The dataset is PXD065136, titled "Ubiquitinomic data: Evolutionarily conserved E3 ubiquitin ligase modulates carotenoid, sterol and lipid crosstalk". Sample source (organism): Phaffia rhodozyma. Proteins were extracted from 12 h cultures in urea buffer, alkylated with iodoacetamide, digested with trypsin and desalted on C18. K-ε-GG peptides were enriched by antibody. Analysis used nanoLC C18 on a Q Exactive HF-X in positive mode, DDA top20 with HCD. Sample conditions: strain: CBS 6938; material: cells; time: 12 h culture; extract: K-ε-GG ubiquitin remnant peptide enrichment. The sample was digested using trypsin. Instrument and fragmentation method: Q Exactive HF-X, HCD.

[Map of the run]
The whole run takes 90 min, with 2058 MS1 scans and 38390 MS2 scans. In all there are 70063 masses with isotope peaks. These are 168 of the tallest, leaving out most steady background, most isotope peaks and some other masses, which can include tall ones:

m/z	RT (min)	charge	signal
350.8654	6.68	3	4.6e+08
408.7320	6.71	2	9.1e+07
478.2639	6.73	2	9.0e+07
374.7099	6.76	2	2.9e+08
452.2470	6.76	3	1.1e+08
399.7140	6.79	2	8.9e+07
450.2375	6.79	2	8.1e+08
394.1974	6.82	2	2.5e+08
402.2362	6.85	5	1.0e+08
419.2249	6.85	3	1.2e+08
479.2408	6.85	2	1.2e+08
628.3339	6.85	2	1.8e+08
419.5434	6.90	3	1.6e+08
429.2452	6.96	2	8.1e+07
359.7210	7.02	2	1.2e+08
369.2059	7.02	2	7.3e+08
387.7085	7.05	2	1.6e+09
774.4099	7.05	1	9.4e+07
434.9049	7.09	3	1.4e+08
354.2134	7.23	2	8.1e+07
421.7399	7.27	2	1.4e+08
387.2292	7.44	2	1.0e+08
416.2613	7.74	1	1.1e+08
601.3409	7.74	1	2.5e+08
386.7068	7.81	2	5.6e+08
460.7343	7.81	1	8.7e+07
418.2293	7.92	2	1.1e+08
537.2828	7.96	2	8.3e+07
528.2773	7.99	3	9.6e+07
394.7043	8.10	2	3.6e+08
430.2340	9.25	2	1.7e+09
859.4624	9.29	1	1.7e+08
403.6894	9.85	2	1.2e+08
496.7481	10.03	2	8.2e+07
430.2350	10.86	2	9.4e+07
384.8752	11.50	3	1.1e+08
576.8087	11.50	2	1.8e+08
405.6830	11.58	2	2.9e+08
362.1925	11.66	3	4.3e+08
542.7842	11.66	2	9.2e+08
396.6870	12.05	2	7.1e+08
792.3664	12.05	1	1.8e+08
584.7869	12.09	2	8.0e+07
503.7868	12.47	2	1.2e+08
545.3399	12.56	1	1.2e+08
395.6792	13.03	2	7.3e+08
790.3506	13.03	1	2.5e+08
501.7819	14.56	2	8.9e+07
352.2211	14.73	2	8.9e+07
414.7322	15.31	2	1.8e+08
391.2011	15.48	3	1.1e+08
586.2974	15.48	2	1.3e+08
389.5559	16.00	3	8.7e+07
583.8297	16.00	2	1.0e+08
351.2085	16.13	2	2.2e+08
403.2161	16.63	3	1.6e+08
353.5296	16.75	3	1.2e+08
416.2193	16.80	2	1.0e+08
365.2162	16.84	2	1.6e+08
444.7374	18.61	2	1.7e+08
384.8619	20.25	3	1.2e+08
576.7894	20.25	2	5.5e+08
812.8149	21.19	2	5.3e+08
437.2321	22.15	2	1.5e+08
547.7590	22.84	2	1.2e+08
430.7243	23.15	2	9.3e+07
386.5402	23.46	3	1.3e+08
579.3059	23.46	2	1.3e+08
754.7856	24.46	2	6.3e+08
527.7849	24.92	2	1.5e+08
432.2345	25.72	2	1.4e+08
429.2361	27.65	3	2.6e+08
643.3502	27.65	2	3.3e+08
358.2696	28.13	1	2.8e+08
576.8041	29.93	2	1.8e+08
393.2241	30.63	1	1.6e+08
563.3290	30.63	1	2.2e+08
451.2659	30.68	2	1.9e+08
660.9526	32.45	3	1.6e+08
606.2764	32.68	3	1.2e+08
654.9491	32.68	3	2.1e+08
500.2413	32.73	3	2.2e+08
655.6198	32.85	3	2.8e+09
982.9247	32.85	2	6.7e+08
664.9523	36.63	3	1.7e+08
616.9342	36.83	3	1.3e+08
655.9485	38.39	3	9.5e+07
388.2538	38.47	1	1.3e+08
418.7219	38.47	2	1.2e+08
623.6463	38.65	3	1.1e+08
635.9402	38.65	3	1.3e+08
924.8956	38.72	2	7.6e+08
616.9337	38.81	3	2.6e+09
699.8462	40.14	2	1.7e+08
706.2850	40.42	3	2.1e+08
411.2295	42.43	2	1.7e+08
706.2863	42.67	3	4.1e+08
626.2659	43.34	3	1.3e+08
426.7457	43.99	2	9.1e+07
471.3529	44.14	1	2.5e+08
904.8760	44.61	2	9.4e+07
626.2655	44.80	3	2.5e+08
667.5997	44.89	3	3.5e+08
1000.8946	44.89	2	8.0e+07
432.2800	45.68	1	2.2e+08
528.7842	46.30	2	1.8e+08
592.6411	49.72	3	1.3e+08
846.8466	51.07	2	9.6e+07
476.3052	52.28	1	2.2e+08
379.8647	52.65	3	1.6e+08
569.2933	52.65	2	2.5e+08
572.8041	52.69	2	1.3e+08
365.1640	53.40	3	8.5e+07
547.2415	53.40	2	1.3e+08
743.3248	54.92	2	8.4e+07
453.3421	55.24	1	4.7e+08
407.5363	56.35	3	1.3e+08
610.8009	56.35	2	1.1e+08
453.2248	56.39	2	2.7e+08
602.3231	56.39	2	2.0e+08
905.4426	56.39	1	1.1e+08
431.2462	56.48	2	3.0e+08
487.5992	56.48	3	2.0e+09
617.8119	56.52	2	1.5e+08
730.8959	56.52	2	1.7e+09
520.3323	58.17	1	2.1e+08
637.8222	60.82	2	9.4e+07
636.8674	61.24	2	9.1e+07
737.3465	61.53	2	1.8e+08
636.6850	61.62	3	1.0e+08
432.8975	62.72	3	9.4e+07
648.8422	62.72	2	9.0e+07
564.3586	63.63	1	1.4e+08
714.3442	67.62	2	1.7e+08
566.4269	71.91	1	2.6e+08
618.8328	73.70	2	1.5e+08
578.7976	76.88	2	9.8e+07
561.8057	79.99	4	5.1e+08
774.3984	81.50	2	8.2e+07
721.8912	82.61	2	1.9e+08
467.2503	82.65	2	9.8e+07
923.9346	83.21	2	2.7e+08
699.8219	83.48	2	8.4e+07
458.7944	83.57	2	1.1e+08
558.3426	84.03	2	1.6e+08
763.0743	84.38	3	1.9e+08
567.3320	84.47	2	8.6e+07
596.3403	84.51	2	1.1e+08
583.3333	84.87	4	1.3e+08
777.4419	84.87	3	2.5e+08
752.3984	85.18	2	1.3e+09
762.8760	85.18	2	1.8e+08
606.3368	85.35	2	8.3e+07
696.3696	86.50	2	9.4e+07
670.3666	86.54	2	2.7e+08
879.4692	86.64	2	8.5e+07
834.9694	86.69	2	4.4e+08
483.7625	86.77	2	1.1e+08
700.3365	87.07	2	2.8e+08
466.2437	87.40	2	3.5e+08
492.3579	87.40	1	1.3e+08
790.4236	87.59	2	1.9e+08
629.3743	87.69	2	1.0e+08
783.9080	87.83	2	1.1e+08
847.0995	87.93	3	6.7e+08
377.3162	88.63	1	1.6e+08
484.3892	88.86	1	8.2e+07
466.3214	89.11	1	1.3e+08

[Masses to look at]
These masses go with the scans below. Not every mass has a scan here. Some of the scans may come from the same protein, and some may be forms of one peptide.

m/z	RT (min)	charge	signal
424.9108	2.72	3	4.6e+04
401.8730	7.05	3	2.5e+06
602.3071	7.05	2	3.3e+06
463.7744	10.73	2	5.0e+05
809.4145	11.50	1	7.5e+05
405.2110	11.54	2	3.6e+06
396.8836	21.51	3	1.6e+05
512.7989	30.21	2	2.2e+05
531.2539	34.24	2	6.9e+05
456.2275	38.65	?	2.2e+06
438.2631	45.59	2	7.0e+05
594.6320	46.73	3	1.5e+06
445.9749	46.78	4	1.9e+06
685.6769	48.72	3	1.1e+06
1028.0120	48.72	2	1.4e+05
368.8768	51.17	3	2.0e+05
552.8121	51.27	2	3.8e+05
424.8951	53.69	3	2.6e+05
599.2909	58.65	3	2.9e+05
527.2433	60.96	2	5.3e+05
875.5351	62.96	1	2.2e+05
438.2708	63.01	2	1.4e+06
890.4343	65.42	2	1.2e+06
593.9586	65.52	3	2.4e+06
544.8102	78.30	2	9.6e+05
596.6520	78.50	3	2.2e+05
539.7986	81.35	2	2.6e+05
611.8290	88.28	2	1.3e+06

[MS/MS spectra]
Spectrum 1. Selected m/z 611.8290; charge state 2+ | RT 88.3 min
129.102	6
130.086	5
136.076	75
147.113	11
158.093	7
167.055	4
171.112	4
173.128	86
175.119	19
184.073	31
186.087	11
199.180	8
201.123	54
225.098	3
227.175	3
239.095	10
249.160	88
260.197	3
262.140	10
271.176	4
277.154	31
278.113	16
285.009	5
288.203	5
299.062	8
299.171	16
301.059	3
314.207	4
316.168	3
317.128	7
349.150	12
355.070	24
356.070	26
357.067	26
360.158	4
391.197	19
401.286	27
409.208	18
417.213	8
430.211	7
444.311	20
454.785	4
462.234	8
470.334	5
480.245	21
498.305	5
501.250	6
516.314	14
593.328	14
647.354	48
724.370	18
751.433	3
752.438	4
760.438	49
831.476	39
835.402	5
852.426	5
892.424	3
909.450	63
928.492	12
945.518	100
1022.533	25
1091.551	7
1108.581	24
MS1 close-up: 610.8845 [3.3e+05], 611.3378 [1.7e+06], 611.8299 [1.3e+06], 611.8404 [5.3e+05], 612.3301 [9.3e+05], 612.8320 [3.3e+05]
Ions assigned: 147.113 y1, 262.140 y2, 409.208 y3, 480.245 y4, 593.328 y5, 724.370 y6, 852.426 y7, 909.450 y8, 1022.533 y9, 201.123 b2, 314.207 b3, 129.102 y1-H2O, 130.086 y1-NH3, 391.197 y3-H2O, 462.234 y4-H2O, 835.402 y7-NH3, 892.424 y8-NH3, 173.128 a2, 299.171 IGQ internal, 316.168 MLA internal, 317.128 GQM internal, 430.211 IGQM internal
Best candidate: SLIGQMLAFDK
Chance of being right: 99%
Close rivals: none close
Source protein: Sm protein B (A0A0F7SMQ1, Phaffia rhodozyma)

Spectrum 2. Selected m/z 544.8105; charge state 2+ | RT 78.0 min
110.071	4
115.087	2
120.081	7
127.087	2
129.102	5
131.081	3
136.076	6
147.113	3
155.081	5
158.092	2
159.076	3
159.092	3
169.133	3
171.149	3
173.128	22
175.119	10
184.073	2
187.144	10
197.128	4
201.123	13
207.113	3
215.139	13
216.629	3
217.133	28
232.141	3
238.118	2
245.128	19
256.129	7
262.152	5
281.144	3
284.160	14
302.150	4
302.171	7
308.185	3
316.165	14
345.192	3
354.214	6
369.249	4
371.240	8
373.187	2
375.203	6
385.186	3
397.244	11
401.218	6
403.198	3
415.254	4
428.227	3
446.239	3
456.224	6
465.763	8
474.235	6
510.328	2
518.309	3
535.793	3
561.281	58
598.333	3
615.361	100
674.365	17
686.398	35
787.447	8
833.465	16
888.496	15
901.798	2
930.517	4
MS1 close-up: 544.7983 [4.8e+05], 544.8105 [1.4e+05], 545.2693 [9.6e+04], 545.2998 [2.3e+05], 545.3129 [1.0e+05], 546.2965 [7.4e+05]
Ions assigned: 175.119 y1, 561.281 y5, 281.144 y5++, 674.365 y6, 787.447 y7, 888.496 y8, 201.123 b2, 302.171 b3, 415.254 b4, 158.092 y1-NH3, 284.160 b3-H2O, 397.244 b4-H2O, 510.328 b5-H2O, 173.128 a2
Best candidate: SLTLLPASMR
Chance of being right: 99%
Close rivals: none close
Source protein: Thioredoxin h (A0A0F7SHP2, Phaffia rhodozyma)
Another precursor seems to contribute: TGPFAPFPVR (2+), giving 159.076 b2, 256.129 b3, 371.240 y3, 403.198 b4, 474.235 b5, 518.309 y4, 615.361 y5, 686.398 y6, 833.465 y7, 930.517 y8

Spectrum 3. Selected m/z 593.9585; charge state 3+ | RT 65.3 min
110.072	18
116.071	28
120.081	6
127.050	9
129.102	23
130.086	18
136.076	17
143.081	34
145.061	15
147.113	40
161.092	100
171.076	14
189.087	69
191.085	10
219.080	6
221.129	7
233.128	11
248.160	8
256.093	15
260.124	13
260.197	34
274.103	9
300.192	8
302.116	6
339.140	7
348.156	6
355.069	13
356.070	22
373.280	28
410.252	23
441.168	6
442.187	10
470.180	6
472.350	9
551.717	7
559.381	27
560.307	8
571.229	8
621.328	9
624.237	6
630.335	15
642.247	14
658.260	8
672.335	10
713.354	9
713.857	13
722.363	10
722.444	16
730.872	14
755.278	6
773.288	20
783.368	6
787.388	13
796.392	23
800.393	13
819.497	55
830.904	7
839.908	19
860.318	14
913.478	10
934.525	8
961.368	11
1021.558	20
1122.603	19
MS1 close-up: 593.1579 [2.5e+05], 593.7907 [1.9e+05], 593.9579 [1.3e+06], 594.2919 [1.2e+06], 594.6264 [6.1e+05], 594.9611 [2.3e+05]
Ions assigned: 147.113 y1, 260.197 y2, 373.280 y3, 472.350 y4, 559.381 y5, 722.444 y6, 819.497 y7, 410.252 y7++, 934.525 y8, 1021.558 y9, 1122.603 y10, 630.335 y11++, 730.872 y13++, 796.392 y14++, 839.908 y15++, 189.087 b2, 658.260 b6, 961.368 b9, 129.102 y1-H2O, 130.086 y1-NH3, 621.328 y11-H2O++, 722.363 y13-NH3++, 787.388 y14-H2O++, 830.904 y15-H2O++, 171.076 b2-H2O, 302.116 b3-H2O, 161.092 a2, 191.085 SM-CO internal, 219.080 SM internal, 300.192 SVL internal, 339.140 SNH internal, 348.156 PYS internal, 470.180 MSNH internal, 560.307 PYSVL internal, 110.072 immonium H, 136.076 immonium Y
Best candidate: TSMSNHTSDPYSVLLK
Chance of being right: 99%
Close rivals: none close
Source protein: Nucleolar GTP-binding protein 2 (A0A0F7SRX9, Phaffia rhodozyma)

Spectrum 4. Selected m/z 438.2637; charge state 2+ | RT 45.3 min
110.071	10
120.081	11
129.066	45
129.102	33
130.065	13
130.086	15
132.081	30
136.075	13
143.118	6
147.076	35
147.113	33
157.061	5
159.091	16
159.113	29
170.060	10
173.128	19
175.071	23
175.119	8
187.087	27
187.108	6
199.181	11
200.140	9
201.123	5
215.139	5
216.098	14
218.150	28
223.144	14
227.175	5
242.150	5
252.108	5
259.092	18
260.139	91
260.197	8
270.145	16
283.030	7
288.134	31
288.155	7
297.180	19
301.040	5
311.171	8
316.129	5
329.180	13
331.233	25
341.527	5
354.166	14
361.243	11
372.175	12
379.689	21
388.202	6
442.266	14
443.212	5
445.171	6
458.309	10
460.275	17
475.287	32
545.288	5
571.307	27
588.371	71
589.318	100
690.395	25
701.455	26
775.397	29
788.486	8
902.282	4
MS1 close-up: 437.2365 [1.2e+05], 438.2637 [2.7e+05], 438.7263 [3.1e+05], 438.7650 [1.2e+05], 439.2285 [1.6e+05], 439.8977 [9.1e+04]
Ions assigned: 147.113 y1, 260.197 y2, 361.243 y3, 475.287 y4, 588.371 y5, 701.455 y6, 788.486 y7, 175.071 b2, 288.155 b3, 129.102 y1-H2O, 130.086 y1-NH3, 157.061 b2-H2O, 270.145 b3-H2O, 147.076 a2, 311.171 INT-H2O internal, 329.180 INT internal, 442.266 IINT internal
Best candidate: SSIINTLK
Chance of being right: 99%
Close rivals: none close
Source protein: Nucleolar GTP-binding protein 2 (A0A0F7SRX9, Phaffia rhodozyma)

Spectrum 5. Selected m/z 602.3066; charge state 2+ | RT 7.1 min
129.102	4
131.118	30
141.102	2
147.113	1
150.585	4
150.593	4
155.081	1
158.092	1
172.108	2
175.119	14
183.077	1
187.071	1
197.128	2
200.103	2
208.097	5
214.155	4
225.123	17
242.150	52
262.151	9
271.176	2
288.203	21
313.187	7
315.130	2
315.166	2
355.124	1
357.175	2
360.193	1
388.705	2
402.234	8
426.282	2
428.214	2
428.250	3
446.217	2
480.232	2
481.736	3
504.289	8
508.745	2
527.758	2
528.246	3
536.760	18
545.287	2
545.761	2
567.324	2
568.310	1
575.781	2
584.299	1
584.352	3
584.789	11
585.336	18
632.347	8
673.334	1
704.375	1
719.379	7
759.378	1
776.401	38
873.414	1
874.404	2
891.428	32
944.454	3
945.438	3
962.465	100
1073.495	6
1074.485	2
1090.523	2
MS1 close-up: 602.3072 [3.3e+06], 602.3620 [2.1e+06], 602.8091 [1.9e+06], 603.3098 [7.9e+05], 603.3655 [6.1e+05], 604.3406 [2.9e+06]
Ions assigned: 175.119 y1, 262.151 y2, 504.289 y3, 632.347 y4, 719.379 y5, 360.193 y5++, 776.401 y6, 388.705 y6++, 891.428 y7, 446.217 y7++, 962.465 y8, 481.736 y8++, 1090.523 y9, 545.761 y9++, 242.150 b2, 313.187 b3, 428.214 b4, 158.092 y1-NH3, 759.378 y6-NH3, 873.414 y7-H2O, 874.404 y7-NH3, 944.454 y8-H2O, 945.438 y8-NH3, 1073.495 y9-NH3, 536.760 y9-H2O++, 225.123 b2-NH3, 214.155 a2, 172.108 QA-CO internal, 187.071 AD internal, 200.103 QA internal, 315.130 QAD internal
Best candidate: LQADGSQK[+114.0429]SR
Chance of being right: 99%
Close rivals: none close
Source protein: Wlm-domain-containing protein (A0A0F7SER8, Phaffia rhodozyma)

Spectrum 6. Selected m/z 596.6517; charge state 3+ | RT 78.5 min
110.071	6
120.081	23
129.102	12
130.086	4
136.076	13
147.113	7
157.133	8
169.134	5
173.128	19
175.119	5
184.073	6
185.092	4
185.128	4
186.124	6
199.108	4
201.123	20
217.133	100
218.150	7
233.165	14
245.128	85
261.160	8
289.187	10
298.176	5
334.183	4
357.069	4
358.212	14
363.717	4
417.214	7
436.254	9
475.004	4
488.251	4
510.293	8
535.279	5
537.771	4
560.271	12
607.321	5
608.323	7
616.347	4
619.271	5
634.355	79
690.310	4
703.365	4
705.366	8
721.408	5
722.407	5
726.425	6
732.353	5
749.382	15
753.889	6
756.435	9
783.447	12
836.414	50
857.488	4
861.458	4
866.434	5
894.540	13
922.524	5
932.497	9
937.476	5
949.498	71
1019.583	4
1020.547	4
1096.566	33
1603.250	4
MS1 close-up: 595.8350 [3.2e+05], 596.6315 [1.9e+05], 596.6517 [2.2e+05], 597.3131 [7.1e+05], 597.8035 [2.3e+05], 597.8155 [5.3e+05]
Ions assigned: 147.113 y1, 866.434 y8, 937.476 y9, 537.771 y10++, 703.365 y13++, 753.889 y14++, 535.279 y15+++, 185.128 b2, 129.102 y1-H2O, 130.086 y1-NH3, 186.124 y2-H2O, 157.133 a2, 110.071 immonium H, 120.081 immonium F
Best candidate: LAPTLAFHASINNSFGK
Chance of being right: 90%
Close rivals: none close
Source protein: Nucleolar GTP-binding protein 2 (A0A0F7SRX9, Phaffia rhodozyma)

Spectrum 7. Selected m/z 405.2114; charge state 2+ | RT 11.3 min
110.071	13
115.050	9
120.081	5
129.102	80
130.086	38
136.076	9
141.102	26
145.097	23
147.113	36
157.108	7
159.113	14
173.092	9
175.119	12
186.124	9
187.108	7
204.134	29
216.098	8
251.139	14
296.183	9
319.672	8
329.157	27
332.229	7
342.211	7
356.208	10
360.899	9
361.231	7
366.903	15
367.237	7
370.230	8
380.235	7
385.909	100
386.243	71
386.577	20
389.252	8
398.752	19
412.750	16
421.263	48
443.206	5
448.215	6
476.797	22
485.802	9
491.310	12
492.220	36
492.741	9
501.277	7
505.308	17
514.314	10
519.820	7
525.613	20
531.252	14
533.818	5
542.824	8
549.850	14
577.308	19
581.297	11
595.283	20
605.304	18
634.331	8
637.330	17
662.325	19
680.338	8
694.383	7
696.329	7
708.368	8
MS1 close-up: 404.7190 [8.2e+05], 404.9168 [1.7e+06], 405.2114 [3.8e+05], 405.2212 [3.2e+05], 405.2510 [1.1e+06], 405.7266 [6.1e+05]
Ions assigned: 147.113 y1, 637.330 y6, 708.368 y7, 173.092 b2, 129.102 y1-H2O, 130.086 y1-NH3, 145.097 a2, 120.081 immonium F
Best candidate: TAGNTAFK
Chance of being right: 90%
Close rivals: none close
Source protein: Thioredoxin h (A0A0F7SHP2, Phaffia rhodozyma)
Another precursor seems to contribute: RGDYLGK (2+), giving 204.134 y2, 329.157 b3, 492.220 b4, 605.304 b5, 662.325 b6

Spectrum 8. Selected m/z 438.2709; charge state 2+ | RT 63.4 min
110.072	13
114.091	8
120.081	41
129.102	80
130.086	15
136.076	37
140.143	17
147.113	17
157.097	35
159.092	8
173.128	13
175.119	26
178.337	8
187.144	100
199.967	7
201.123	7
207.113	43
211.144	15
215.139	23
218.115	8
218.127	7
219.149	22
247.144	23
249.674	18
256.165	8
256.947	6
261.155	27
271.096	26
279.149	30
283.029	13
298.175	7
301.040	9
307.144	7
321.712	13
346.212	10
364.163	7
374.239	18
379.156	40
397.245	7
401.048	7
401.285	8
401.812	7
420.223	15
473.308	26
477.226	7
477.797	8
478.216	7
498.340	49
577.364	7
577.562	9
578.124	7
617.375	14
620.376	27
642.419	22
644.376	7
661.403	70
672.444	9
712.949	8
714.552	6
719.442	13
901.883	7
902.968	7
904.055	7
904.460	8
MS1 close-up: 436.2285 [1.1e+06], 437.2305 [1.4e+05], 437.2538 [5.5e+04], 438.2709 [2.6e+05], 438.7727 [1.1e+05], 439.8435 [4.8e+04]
Ions assigned: 147.113 y1, 261.155 y2, 374.239 y3, 473.308 y4, 620.376 y5, 719.442 y6, 157.097 b2, 256.165 b3, 130.086 y1-NH3, 129.102 a2, 346.212 VVF internal, 120.081 immonium F
Best candidate: GVVFVLNK
Chance of being right: 99%
Close rivals: none close
Source protein: Nucleolar GTP-binding protein 2 (A0A0F7SRX9, Phaffia rhodozyma)

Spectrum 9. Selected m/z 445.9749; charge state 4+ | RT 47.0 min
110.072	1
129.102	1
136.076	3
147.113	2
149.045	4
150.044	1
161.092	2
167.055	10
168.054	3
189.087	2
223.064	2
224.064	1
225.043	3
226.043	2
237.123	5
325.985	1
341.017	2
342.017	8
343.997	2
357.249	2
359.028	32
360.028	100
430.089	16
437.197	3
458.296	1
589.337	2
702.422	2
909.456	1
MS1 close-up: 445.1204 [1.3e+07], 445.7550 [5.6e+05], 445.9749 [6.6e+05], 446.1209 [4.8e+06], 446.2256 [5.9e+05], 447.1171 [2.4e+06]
Ions assigned: 147.113 y1, 909.456 y8, 129.102 y1-H2O, 237.123 a2, 110.072 immonium H, 136.076 immonium Y
Best candidate: TYNLDHKPDGWHGLK
Chance of being right: 60%
Close rivals: none close
Source protein: Nucleolar GTP-binding protein 2 (A0A0F7SRX9, Phaffia rhodozyma), if the peptide is right
Another precursor seems to contribute: TSIMTPLK (2+), giving 189.087 b2, 357.249 y3, 458.296 y4, 589.337 y5, 702.422 y6

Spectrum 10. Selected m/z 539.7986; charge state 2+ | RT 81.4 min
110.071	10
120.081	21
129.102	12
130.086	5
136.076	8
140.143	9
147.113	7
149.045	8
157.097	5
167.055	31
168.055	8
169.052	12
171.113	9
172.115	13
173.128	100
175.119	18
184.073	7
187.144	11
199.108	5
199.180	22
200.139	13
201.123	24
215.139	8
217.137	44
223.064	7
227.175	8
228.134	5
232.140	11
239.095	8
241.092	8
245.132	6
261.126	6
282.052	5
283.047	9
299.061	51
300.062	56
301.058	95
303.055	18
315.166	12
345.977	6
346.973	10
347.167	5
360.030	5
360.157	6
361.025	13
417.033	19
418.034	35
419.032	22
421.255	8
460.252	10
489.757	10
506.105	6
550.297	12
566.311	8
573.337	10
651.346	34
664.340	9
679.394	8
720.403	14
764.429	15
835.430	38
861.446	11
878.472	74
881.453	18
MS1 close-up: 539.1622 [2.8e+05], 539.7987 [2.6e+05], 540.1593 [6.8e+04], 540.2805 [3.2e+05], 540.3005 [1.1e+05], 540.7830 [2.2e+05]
Ions assigned: 175.119 y1, 421.255 y3, 550.297 y4, 651.346 y5, 764.429 y6, 878.472 y7, 201.123 b2, 315.166 b3, 861.446 y7-NH3, 173.128 a2, 120.081 immonium F
Best candidate: TVNLTEVFR
Chance of being right: 99%
Close rivals: none close
Source protein: ATP-dependent DNA helicase PIF1 (PIF1, A0A0F7ST27, Phaffia rhodozyma)

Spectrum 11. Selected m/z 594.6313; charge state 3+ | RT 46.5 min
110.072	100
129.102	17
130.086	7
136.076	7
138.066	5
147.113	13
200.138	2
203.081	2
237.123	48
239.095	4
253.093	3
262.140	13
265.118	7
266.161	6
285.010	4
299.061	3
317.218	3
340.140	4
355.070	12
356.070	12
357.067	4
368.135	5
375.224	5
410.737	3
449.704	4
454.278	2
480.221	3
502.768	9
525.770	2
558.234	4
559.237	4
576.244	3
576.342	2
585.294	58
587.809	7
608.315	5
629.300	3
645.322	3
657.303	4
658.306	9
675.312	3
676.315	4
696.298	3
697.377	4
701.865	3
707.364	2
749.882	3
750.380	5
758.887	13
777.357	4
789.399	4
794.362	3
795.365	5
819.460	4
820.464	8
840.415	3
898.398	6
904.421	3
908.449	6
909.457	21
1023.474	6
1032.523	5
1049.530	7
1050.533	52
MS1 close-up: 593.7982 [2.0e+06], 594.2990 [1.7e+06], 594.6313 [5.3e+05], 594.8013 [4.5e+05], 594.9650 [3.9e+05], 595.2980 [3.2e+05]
Ions assigned: 147.113 y1, 317.218 y3, 454.278 y4, 697.377 y6, 909.457 y8, 587.809 y10++, 645.322 y11++, 701.865 y12++, 758.887 y13++, 840.415 y14++, 265.118 b2, 129.102 y1-H2O, 130.086 y1-NH3, 749.882 y13-H2O++, 750.380 y13-NH3++, 237.123 a2, 253.093 DH internal, 266.161 HK internal, 480.221 NLDH internal, 110.072 immonium H, 136.076 immonium Y
Best candidate: TYNLDHKPDGWHGLK as its M+1 isotope
Chance of being right: 99%
Close rivals: none close
Source protein: Nucleolar GTP-binding protein 2 (A0A0F7SRX9, Phaffia rhodozyma)

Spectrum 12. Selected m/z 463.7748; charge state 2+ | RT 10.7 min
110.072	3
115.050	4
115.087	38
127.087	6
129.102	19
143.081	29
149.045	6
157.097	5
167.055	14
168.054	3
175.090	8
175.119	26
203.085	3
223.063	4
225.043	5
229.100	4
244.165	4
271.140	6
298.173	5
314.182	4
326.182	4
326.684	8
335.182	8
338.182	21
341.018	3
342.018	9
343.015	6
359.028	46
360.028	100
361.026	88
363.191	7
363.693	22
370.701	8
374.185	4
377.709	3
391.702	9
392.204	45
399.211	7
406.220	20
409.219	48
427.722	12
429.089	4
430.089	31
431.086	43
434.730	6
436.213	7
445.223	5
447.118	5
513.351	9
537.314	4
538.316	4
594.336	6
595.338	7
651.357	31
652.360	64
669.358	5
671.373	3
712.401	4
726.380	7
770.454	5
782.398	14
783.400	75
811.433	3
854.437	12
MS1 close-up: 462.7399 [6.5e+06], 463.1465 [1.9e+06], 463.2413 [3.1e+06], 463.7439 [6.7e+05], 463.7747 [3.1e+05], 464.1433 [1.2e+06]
Ions assigned: none made
Best candidate: not identified

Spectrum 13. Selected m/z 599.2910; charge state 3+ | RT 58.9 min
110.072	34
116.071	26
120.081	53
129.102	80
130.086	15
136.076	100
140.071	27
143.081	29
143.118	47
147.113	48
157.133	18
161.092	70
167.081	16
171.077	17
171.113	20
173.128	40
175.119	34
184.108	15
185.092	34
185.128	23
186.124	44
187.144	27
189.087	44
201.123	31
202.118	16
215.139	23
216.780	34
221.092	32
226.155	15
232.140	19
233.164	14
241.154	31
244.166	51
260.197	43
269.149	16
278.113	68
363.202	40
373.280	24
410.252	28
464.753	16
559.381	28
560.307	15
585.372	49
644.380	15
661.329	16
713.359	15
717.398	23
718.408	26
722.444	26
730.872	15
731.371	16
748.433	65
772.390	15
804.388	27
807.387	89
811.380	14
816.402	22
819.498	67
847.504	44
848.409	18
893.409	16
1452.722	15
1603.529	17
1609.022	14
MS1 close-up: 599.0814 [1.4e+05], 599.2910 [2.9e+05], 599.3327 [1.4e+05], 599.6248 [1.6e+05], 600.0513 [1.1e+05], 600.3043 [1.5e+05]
Relative to scan 3, this peptide measures about 16.00 Da heavier. The peaks in common include that scan's y1, y2, y3, y5, y6, y7, y7++ and y13++. Moved by the same mass, divided by the ion's charge: scan 3's y14++ to 804.388.
Ions assigned: 147.113 y1, 260.197 y2, 373.280 y3, 187.144 y3++, 559.381 y5, 722.444 y6, 819.498 y7, 410.252 y7++, 730.872 y13++, 804.388 y14++, 189.087 b2, 129.102 y1-H2O, 130.086 y1-NH3, 772.390 y14-CH4SO++, 171.077 b2-H2O, 161.092 a2, 560.307 PYSVL internal, 110.072 immonium H, 136.076 immonium Y, 731.371 y13++ 13C
Best candidate: TSM[+15.9949]SNHTSDPYSVLLK
Chance of being right: 99%
Close rivals: none close
Source protein: Nucleolar GTP-binding protein 2 (A0A0F7SRX9, Phaffia rhodozyma)

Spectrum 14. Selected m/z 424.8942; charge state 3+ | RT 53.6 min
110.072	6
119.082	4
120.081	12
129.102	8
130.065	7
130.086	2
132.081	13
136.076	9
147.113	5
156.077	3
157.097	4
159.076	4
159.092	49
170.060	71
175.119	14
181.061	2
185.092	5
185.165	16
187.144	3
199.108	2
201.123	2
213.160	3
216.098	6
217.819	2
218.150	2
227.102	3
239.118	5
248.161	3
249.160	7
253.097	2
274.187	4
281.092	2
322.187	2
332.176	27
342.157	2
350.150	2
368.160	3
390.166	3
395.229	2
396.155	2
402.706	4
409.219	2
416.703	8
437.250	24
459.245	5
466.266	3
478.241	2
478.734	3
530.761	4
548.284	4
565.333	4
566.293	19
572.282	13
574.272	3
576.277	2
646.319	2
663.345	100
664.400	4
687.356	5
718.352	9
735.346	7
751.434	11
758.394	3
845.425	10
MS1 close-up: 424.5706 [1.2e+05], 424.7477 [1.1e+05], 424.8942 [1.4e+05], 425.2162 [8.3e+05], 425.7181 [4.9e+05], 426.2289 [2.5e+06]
Ions assigned: 175.119 y1, 322.187 y2, 459.245 y3, 574.272 y4, 687.356 y5, 758.394 y6, 845.425 y7, 530.761 y9++, 213.160 b2, 478.241 y8-H2O++, 478.734 y8-NH3++, 185.165 a2, 110.072 immonium H, 120.081 immonium F
Best candidate: VISQSALDHFR
Chance of being right: 99%
Close rivals: none close
Source protein: Nucleolar GTP-binding protein 2 (A0A0F7SRX9, Phaffia rhodozyma)

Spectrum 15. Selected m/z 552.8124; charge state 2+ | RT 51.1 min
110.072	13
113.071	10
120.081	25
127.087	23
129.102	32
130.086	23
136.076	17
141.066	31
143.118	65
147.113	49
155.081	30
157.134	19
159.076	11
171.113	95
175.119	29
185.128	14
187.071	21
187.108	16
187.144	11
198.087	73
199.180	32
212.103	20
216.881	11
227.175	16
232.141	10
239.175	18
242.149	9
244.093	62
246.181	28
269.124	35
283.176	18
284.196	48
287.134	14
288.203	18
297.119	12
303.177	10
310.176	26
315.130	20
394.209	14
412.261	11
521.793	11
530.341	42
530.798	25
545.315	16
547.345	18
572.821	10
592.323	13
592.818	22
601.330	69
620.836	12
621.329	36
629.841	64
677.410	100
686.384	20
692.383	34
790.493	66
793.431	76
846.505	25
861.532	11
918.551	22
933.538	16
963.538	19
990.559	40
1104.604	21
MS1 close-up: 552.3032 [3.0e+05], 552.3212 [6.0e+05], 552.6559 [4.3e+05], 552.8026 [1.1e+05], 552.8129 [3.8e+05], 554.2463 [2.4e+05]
Ions assigned: 175.119 y1, 288.203 y2, 530.341 y3, 677.410 y4, 790.493 y5, 861.532 y6, 918.551 y7, 187.071 b2, 244.093 b3, 315.130 b4, 297.119 b4-H2O, 159.076 a2, 287.134 a4, 242.149 GAL internal, 120.081 immonium F
Best candidate: ADGALFK[+114.0429]IR
Chance of being right: 99%
Close rivals: none close
Source protein: Conserved oligomeric Golgi complex subunit 3 (A0A0F7STT3, Phaffia rhodozyma)

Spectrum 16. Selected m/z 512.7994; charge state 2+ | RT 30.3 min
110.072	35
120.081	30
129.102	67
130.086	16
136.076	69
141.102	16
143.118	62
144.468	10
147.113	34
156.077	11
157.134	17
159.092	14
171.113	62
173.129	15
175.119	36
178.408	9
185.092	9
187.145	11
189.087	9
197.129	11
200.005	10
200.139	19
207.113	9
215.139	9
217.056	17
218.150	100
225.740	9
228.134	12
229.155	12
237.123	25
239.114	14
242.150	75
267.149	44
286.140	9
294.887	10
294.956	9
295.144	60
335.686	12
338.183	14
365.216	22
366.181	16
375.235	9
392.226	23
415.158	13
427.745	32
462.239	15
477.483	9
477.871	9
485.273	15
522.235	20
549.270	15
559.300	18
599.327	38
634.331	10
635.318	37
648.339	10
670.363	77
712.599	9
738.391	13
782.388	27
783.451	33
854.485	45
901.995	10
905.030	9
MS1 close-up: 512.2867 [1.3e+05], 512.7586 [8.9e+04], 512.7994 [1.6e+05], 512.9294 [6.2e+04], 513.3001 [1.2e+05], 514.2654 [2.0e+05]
Ions assigned: 175.119 y1, 375.235 y3, 599.327 y5, 670.363 y6, 335.686 y6++, 783.451 y7, 392.226 y7++, 854.485 y8, 427.745 y8++, 171.113 b2, 242.150 b3, 143.118 a2, 110.072 immonium H
Best candidate: GLALASHTVR
Chance of being right: 99%
Close rivals: none close
Source protein: Acyl-CoA N-acyltransferase (A0A0F7SRV0, Phaffia rhodozyma)
Another precursor seems to contribute: THVVTTSYVSPAM[+15.9949]K (3+), giving 147.113 y1, 239.114 b2, 338.183 b3, 462.239 y4, 549.270 y5, 648.339 y6

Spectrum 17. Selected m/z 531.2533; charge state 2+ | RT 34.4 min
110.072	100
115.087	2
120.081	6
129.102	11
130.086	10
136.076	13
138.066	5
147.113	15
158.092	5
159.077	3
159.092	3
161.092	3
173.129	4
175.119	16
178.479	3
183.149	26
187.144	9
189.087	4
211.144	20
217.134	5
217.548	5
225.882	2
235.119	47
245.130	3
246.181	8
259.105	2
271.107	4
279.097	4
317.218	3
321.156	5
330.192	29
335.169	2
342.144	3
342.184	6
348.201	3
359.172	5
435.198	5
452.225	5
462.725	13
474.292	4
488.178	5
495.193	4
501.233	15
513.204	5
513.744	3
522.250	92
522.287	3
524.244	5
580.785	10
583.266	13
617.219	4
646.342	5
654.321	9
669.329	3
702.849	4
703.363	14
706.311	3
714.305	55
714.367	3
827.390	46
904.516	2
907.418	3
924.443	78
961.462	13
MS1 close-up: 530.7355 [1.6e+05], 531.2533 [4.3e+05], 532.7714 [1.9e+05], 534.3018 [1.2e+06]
Ions assigned: 175.119 y1, 452.225 y3, 583.266 y4, 714.305 y5, 827.390 y6, 924.443 y7, 462.725 y7++, 235.119 b2, 348.201 b3, 158.092 y1-NH3, 321.156 y2-NH3, 435.198 y3-NH3, 907.418 y7-NH3, 330.192 b3-H2O, 706.311 b6-H2O, 522.250 parent-H2O++, 183.149 PL-CO internal, 211.144 PL internal, 245.130 LM internal, 342.184 PLM internal, 110.072 immonium H, 136.076 immonium Y
Best candidate: HPLMMNYR
Chance of being right: 99%
Close rivals: none close
Source protein: Glycosyltransferase family 15 protein (A0A0F7SXZ0, Phaffia rhodozyma)

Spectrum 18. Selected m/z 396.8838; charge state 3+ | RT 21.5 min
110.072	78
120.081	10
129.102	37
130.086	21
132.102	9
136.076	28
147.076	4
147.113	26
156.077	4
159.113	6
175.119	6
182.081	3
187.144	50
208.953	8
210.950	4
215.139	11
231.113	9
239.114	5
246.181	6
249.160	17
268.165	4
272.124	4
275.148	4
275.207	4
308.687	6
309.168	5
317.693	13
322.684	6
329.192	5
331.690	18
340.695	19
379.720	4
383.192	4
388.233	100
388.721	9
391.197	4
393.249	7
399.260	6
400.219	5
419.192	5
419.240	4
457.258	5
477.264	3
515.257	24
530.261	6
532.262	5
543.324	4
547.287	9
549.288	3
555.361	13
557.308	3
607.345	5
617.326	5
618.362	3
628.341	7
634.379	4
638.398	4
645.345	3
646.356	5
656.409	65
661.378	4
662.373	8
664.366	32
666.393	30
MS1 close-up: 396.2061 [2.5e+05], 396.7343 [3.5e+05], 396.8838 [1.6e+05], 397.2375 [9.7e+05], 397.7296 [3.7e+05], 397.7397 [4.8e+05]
Ions assigned: 147.113 y1, 275.207 y2, 477.264 y4, 457.258 y8++, 129.102 y1-H2O, 130.086 y1-NH3, 557.308 b5-H2O, 391.197 b7-H2O++, 110.072 immonium H, 120.081 immonium F
Best candidate: QFSVLHSDKK
Chance of being right: 90%
Close rivals: none close
Source protein: Nucleolar GTP-binding protein 2 (A0A0F7SRX9, Phaffia rhodozyma)
Another precursor seems to contribute: KGVDFVK (2+), giving 246.181 y2, 393.249 y3, 400.219 b4, 547.287 b5, 607.345 y5, 646.356 b6, 664.366 y6

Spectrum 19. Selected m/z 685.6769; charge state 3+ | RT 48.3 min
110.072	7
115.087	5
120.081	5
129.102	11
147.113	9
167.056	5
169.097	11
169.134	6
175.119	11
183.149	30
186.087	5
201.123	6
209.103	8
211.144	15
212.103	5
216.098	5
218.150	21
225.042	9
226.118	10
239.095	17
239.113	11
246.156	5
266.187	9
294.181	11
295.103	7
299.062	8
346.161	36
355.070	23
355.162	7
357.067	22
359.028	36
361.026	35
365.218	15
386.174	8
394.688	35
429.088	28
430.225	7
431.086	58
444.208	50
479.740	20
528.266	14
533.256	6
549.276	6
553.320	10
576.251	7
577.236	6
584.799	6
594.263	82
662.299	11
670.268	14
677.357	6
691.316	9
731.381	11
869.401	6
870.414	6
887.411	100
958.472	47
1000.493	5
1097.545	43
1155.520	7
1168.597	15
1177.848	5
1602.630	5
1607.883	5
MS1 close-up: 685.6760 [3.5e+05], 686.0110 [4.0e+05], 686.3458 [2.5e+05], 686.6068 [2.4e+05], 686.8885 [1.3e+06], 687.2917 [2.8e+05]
Ions assigned: 147.113 y1, 218.150 y2, 533.256 y5, 662.299 y6, 887.411 y8, 444.208 y8++, 1000.493 y9, 1097.545 y10, 549.276 y10++, 731.381 y14++, 239.113 b2, 594.263 b6, 691.316 b7, 346.161 b7++, 394.688 b8++, 958.472 b10, 479.740 b10++, 528.266 b11++, 129.102 y1-H2O, 201.123 y2-NH3, 869.401 y8-H2O, 576.251 b6-H2O, 577.236 b6-NH3, 386.174 b8-NH3++, 870.414 b9-NH3, 169.097 AP internal, 183.149 PL-CO internal, 211.144 PL internal, 212.103 PN internal, 226.118 PQ internal, 294.181 PPV internal, 355.162 PQE internal, 365.218 PPVA internal, 670.268 PQEAED internal, 110.072 immonium H
Best candidate: THSGPNPPVAPLPQEAEDAK
Chance of being right: 99%
Close rivals: none close
Source protein: Thioredoxin h (A0A0F7SHP2, Phaffia rhodozyma)

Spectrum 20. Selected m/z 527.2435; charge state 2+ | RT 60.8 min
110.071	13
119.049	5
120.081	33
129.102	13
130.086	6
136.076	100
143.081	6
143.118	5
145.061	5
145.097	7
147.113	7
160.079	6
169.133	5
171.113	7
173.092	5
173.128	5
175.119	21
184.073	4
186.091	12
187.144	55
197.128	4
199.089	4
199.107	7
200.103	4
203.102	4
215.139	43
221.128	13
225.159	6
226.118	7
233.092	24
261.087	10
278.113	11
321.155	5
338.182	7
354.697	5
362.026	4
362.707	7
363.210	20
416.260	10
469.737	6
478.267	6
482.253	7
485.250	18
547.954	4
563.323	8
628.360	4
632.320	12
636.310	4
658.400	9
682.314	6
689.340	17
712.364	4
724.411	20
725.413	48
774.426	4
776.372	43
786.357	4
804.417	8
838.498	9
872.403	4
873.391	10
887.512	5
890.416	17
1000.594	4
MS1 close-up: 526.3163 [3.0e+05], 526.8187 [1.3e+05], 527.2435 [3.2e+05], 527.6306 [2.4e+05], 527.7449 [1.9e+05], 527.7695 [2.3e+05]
Ions assigned: 175.119 y1, 338.182 y2, 485.250 y3, 632.320 y4, 689.340 y5, 776.372 y6, 890.416 y7, 278.113 b2, 321.155 y2-NH3, 872.403 y7-H2O, 873.391 y7-NH3, 261.087 b2-NH3, 120.081 immonium F, 136.076 immonium Y
Best candidate: YNSGFFYR
Chance of being right: 99%
Close rivals: none close
Source protein: Glycosyltransferase family 15 protein (A0A0F7SXZ0, Phaffia rhodozyma)

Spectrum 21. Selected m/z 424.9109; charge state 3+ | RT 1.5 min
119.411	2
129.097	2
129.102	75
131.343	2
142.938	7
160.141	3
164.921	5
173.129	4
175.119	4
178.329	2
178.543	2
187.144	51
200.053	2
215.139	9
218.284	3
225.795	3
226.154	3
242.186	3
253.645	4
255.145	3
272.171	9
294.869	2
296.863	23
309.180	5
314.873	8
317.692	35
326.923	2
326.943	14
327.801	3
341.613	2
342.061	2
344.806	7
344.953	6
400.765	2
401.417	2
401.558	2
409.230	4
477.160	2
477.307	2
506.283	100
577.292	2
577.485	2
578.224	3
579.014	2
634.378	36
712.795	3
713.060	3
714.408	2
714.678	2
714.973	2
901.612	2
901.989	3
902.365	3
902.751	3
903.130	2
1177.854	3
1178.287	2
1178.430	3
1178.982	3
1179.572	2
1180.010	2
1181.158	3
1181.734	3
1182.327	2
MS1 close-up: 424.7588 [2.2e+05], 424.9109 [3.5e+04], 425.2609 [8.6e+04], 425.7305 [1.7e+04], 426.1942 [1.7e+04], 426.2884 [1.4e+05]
Ions assigned: none made
Best candidate: unknown

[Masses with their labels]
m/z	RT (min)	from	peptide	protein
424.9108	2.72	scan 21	no label	-
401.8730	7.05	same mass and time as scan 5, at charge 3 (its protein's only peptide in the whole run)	LQADGSQK[+114.0429]SR	Wlm-domain-containing protein (A0A0F7SER8) (rests on one peptide)
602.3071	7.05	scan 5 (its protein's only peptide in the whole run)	LQADGSQK[+114.0429]SR	Wlm-domain-containing protein (A0A0F7SER8) (rests on one peptide)
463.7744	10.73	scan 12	no label	-
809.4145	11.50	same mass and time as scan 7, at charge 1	TAGNTAFK	Thioredoxin h (A0A0F7SHP2)
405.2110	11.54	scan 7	TAGNTAFK	Thioredoxin h (A0A0F7SHP2)
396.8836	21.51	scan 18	QFSVLHSDKK	Nucleolar GTP-binding protein 2 (A0A0F7SRX9)
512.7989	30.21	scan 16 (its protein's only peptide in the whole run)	GLALASHTVR	Acyl-CoA N-acyltransferase (A0A0F7SRV0) (rests on one peptide)
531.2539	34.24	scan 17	HPLMMNYR	Glycosyltransferase family 15 protein (A0A0F7SXZ0)
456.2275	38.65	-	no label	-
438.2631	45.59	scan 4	SSIINTLK	Nucleolar GTP-binding protein 2 (A0A0F7SRX9)
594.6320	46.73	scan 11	TYNLDHKPDGWHGLK as its M+1 isotope	Nucleolar GTP-binding protein 2 (A0A0F7SRX9)
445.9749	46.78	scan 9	TYNLDHKPDGWHGLK (uncertain)	Nucleolar GTP-binding protein 2 (A0A0F7SRX9), if the peptide is right
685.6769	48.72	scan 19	THSGPNPPVAPLPQEAEDAK	Thioredoxin h (A0A0F7SHP2)
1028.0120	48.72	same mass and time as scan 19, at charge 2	THSGPNPPVAPLPQEAEDAK	Thioredoxin h (A0A0F7SHP2)
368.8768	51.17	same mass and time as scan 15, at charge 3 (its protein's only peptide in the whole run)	ADGALFK[+114.0429]IR	Conserved oligomeric Golgi complex subunit 3 (A0A0F7STT3) (rests on one peptide)
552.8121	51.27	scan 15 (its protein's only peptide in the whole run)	ADGALFK[+114.0429]IR	Conserved oligomeric Golgi complex subunit 3 (A0A0F7STT3) (rests on one peptide)
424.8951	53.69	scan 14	VISQSALDHFR	Nucleolar GTP-binding protein 2 (A0A0F7SRX9)
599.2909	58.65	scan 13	TSM[+15.9949]SNHTSDPYSVLLK	Nucleolar GTP-binding protein 2 (A0A0F7SRX9)
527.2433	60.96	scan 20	YNSGFFYR	Glycosyltransferase family 15 protein (A0A0F7SXZ0)
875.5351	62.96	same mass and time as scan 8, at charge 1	GVVFVLNK	Nucleolar GTP-binding protein 2 (A0A0F7SRX9)
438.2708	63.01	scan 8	GVVFVLNK	Nucleolar GTP-binding protein 2 (A0A0F7SRX9)
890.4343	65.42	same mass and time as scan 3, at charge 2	TSMSNHTSDPYSVLLK	Nucleolar GTP-binding protein 2 (A0A0F7SRX9)
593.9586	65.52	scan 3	TSMSNHTSDPYSVLLK	Nucleolar GTP-binding protein 2 (A0A0F7SRX9)
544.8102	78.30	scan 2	SLTLLPASMR	Thioredoxin h (A0A0F7SHP2)
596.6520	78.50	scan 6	LAPTLAFHASINNSFGK	Nucleolar GTP-binding protein 2 (A0A0F7SRX9)
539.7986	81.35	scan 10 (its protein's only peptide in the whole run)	TVNLTEVFR	PIF1 (rests on one peptide)
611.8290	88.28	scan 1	SLIGQMLAFDK	Sm protein B (A0A0F7SMQ1)

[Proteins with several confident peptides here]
- Scans 2, 7 and 19: 3 peptides of Thioredoxin h (A0A0F7SHP2, Phaffia rhodozyma). These scans cover residues 107-134 and 217-226 of its 238 residues.
- Scans 3, 4, 6, 8, 11, 13, 14 and 18: 7 peptides of Nucleolar GTP-binding protein 2 (A0A0F7SRX9, Phaffia rhodozyma). These scans cover residues 93-119, 260-267, 286-302, 311-320, 335-342 and 421-435 of its 770 residues. Scan 9 may belong here too.
- Scans 17 and 20: 2 peptides of Glycosyltransferase family 15 protein (A0A0F7SXZ0, Phaffia rhodozyma). These scans cover residues 216-231 of its 428 residues.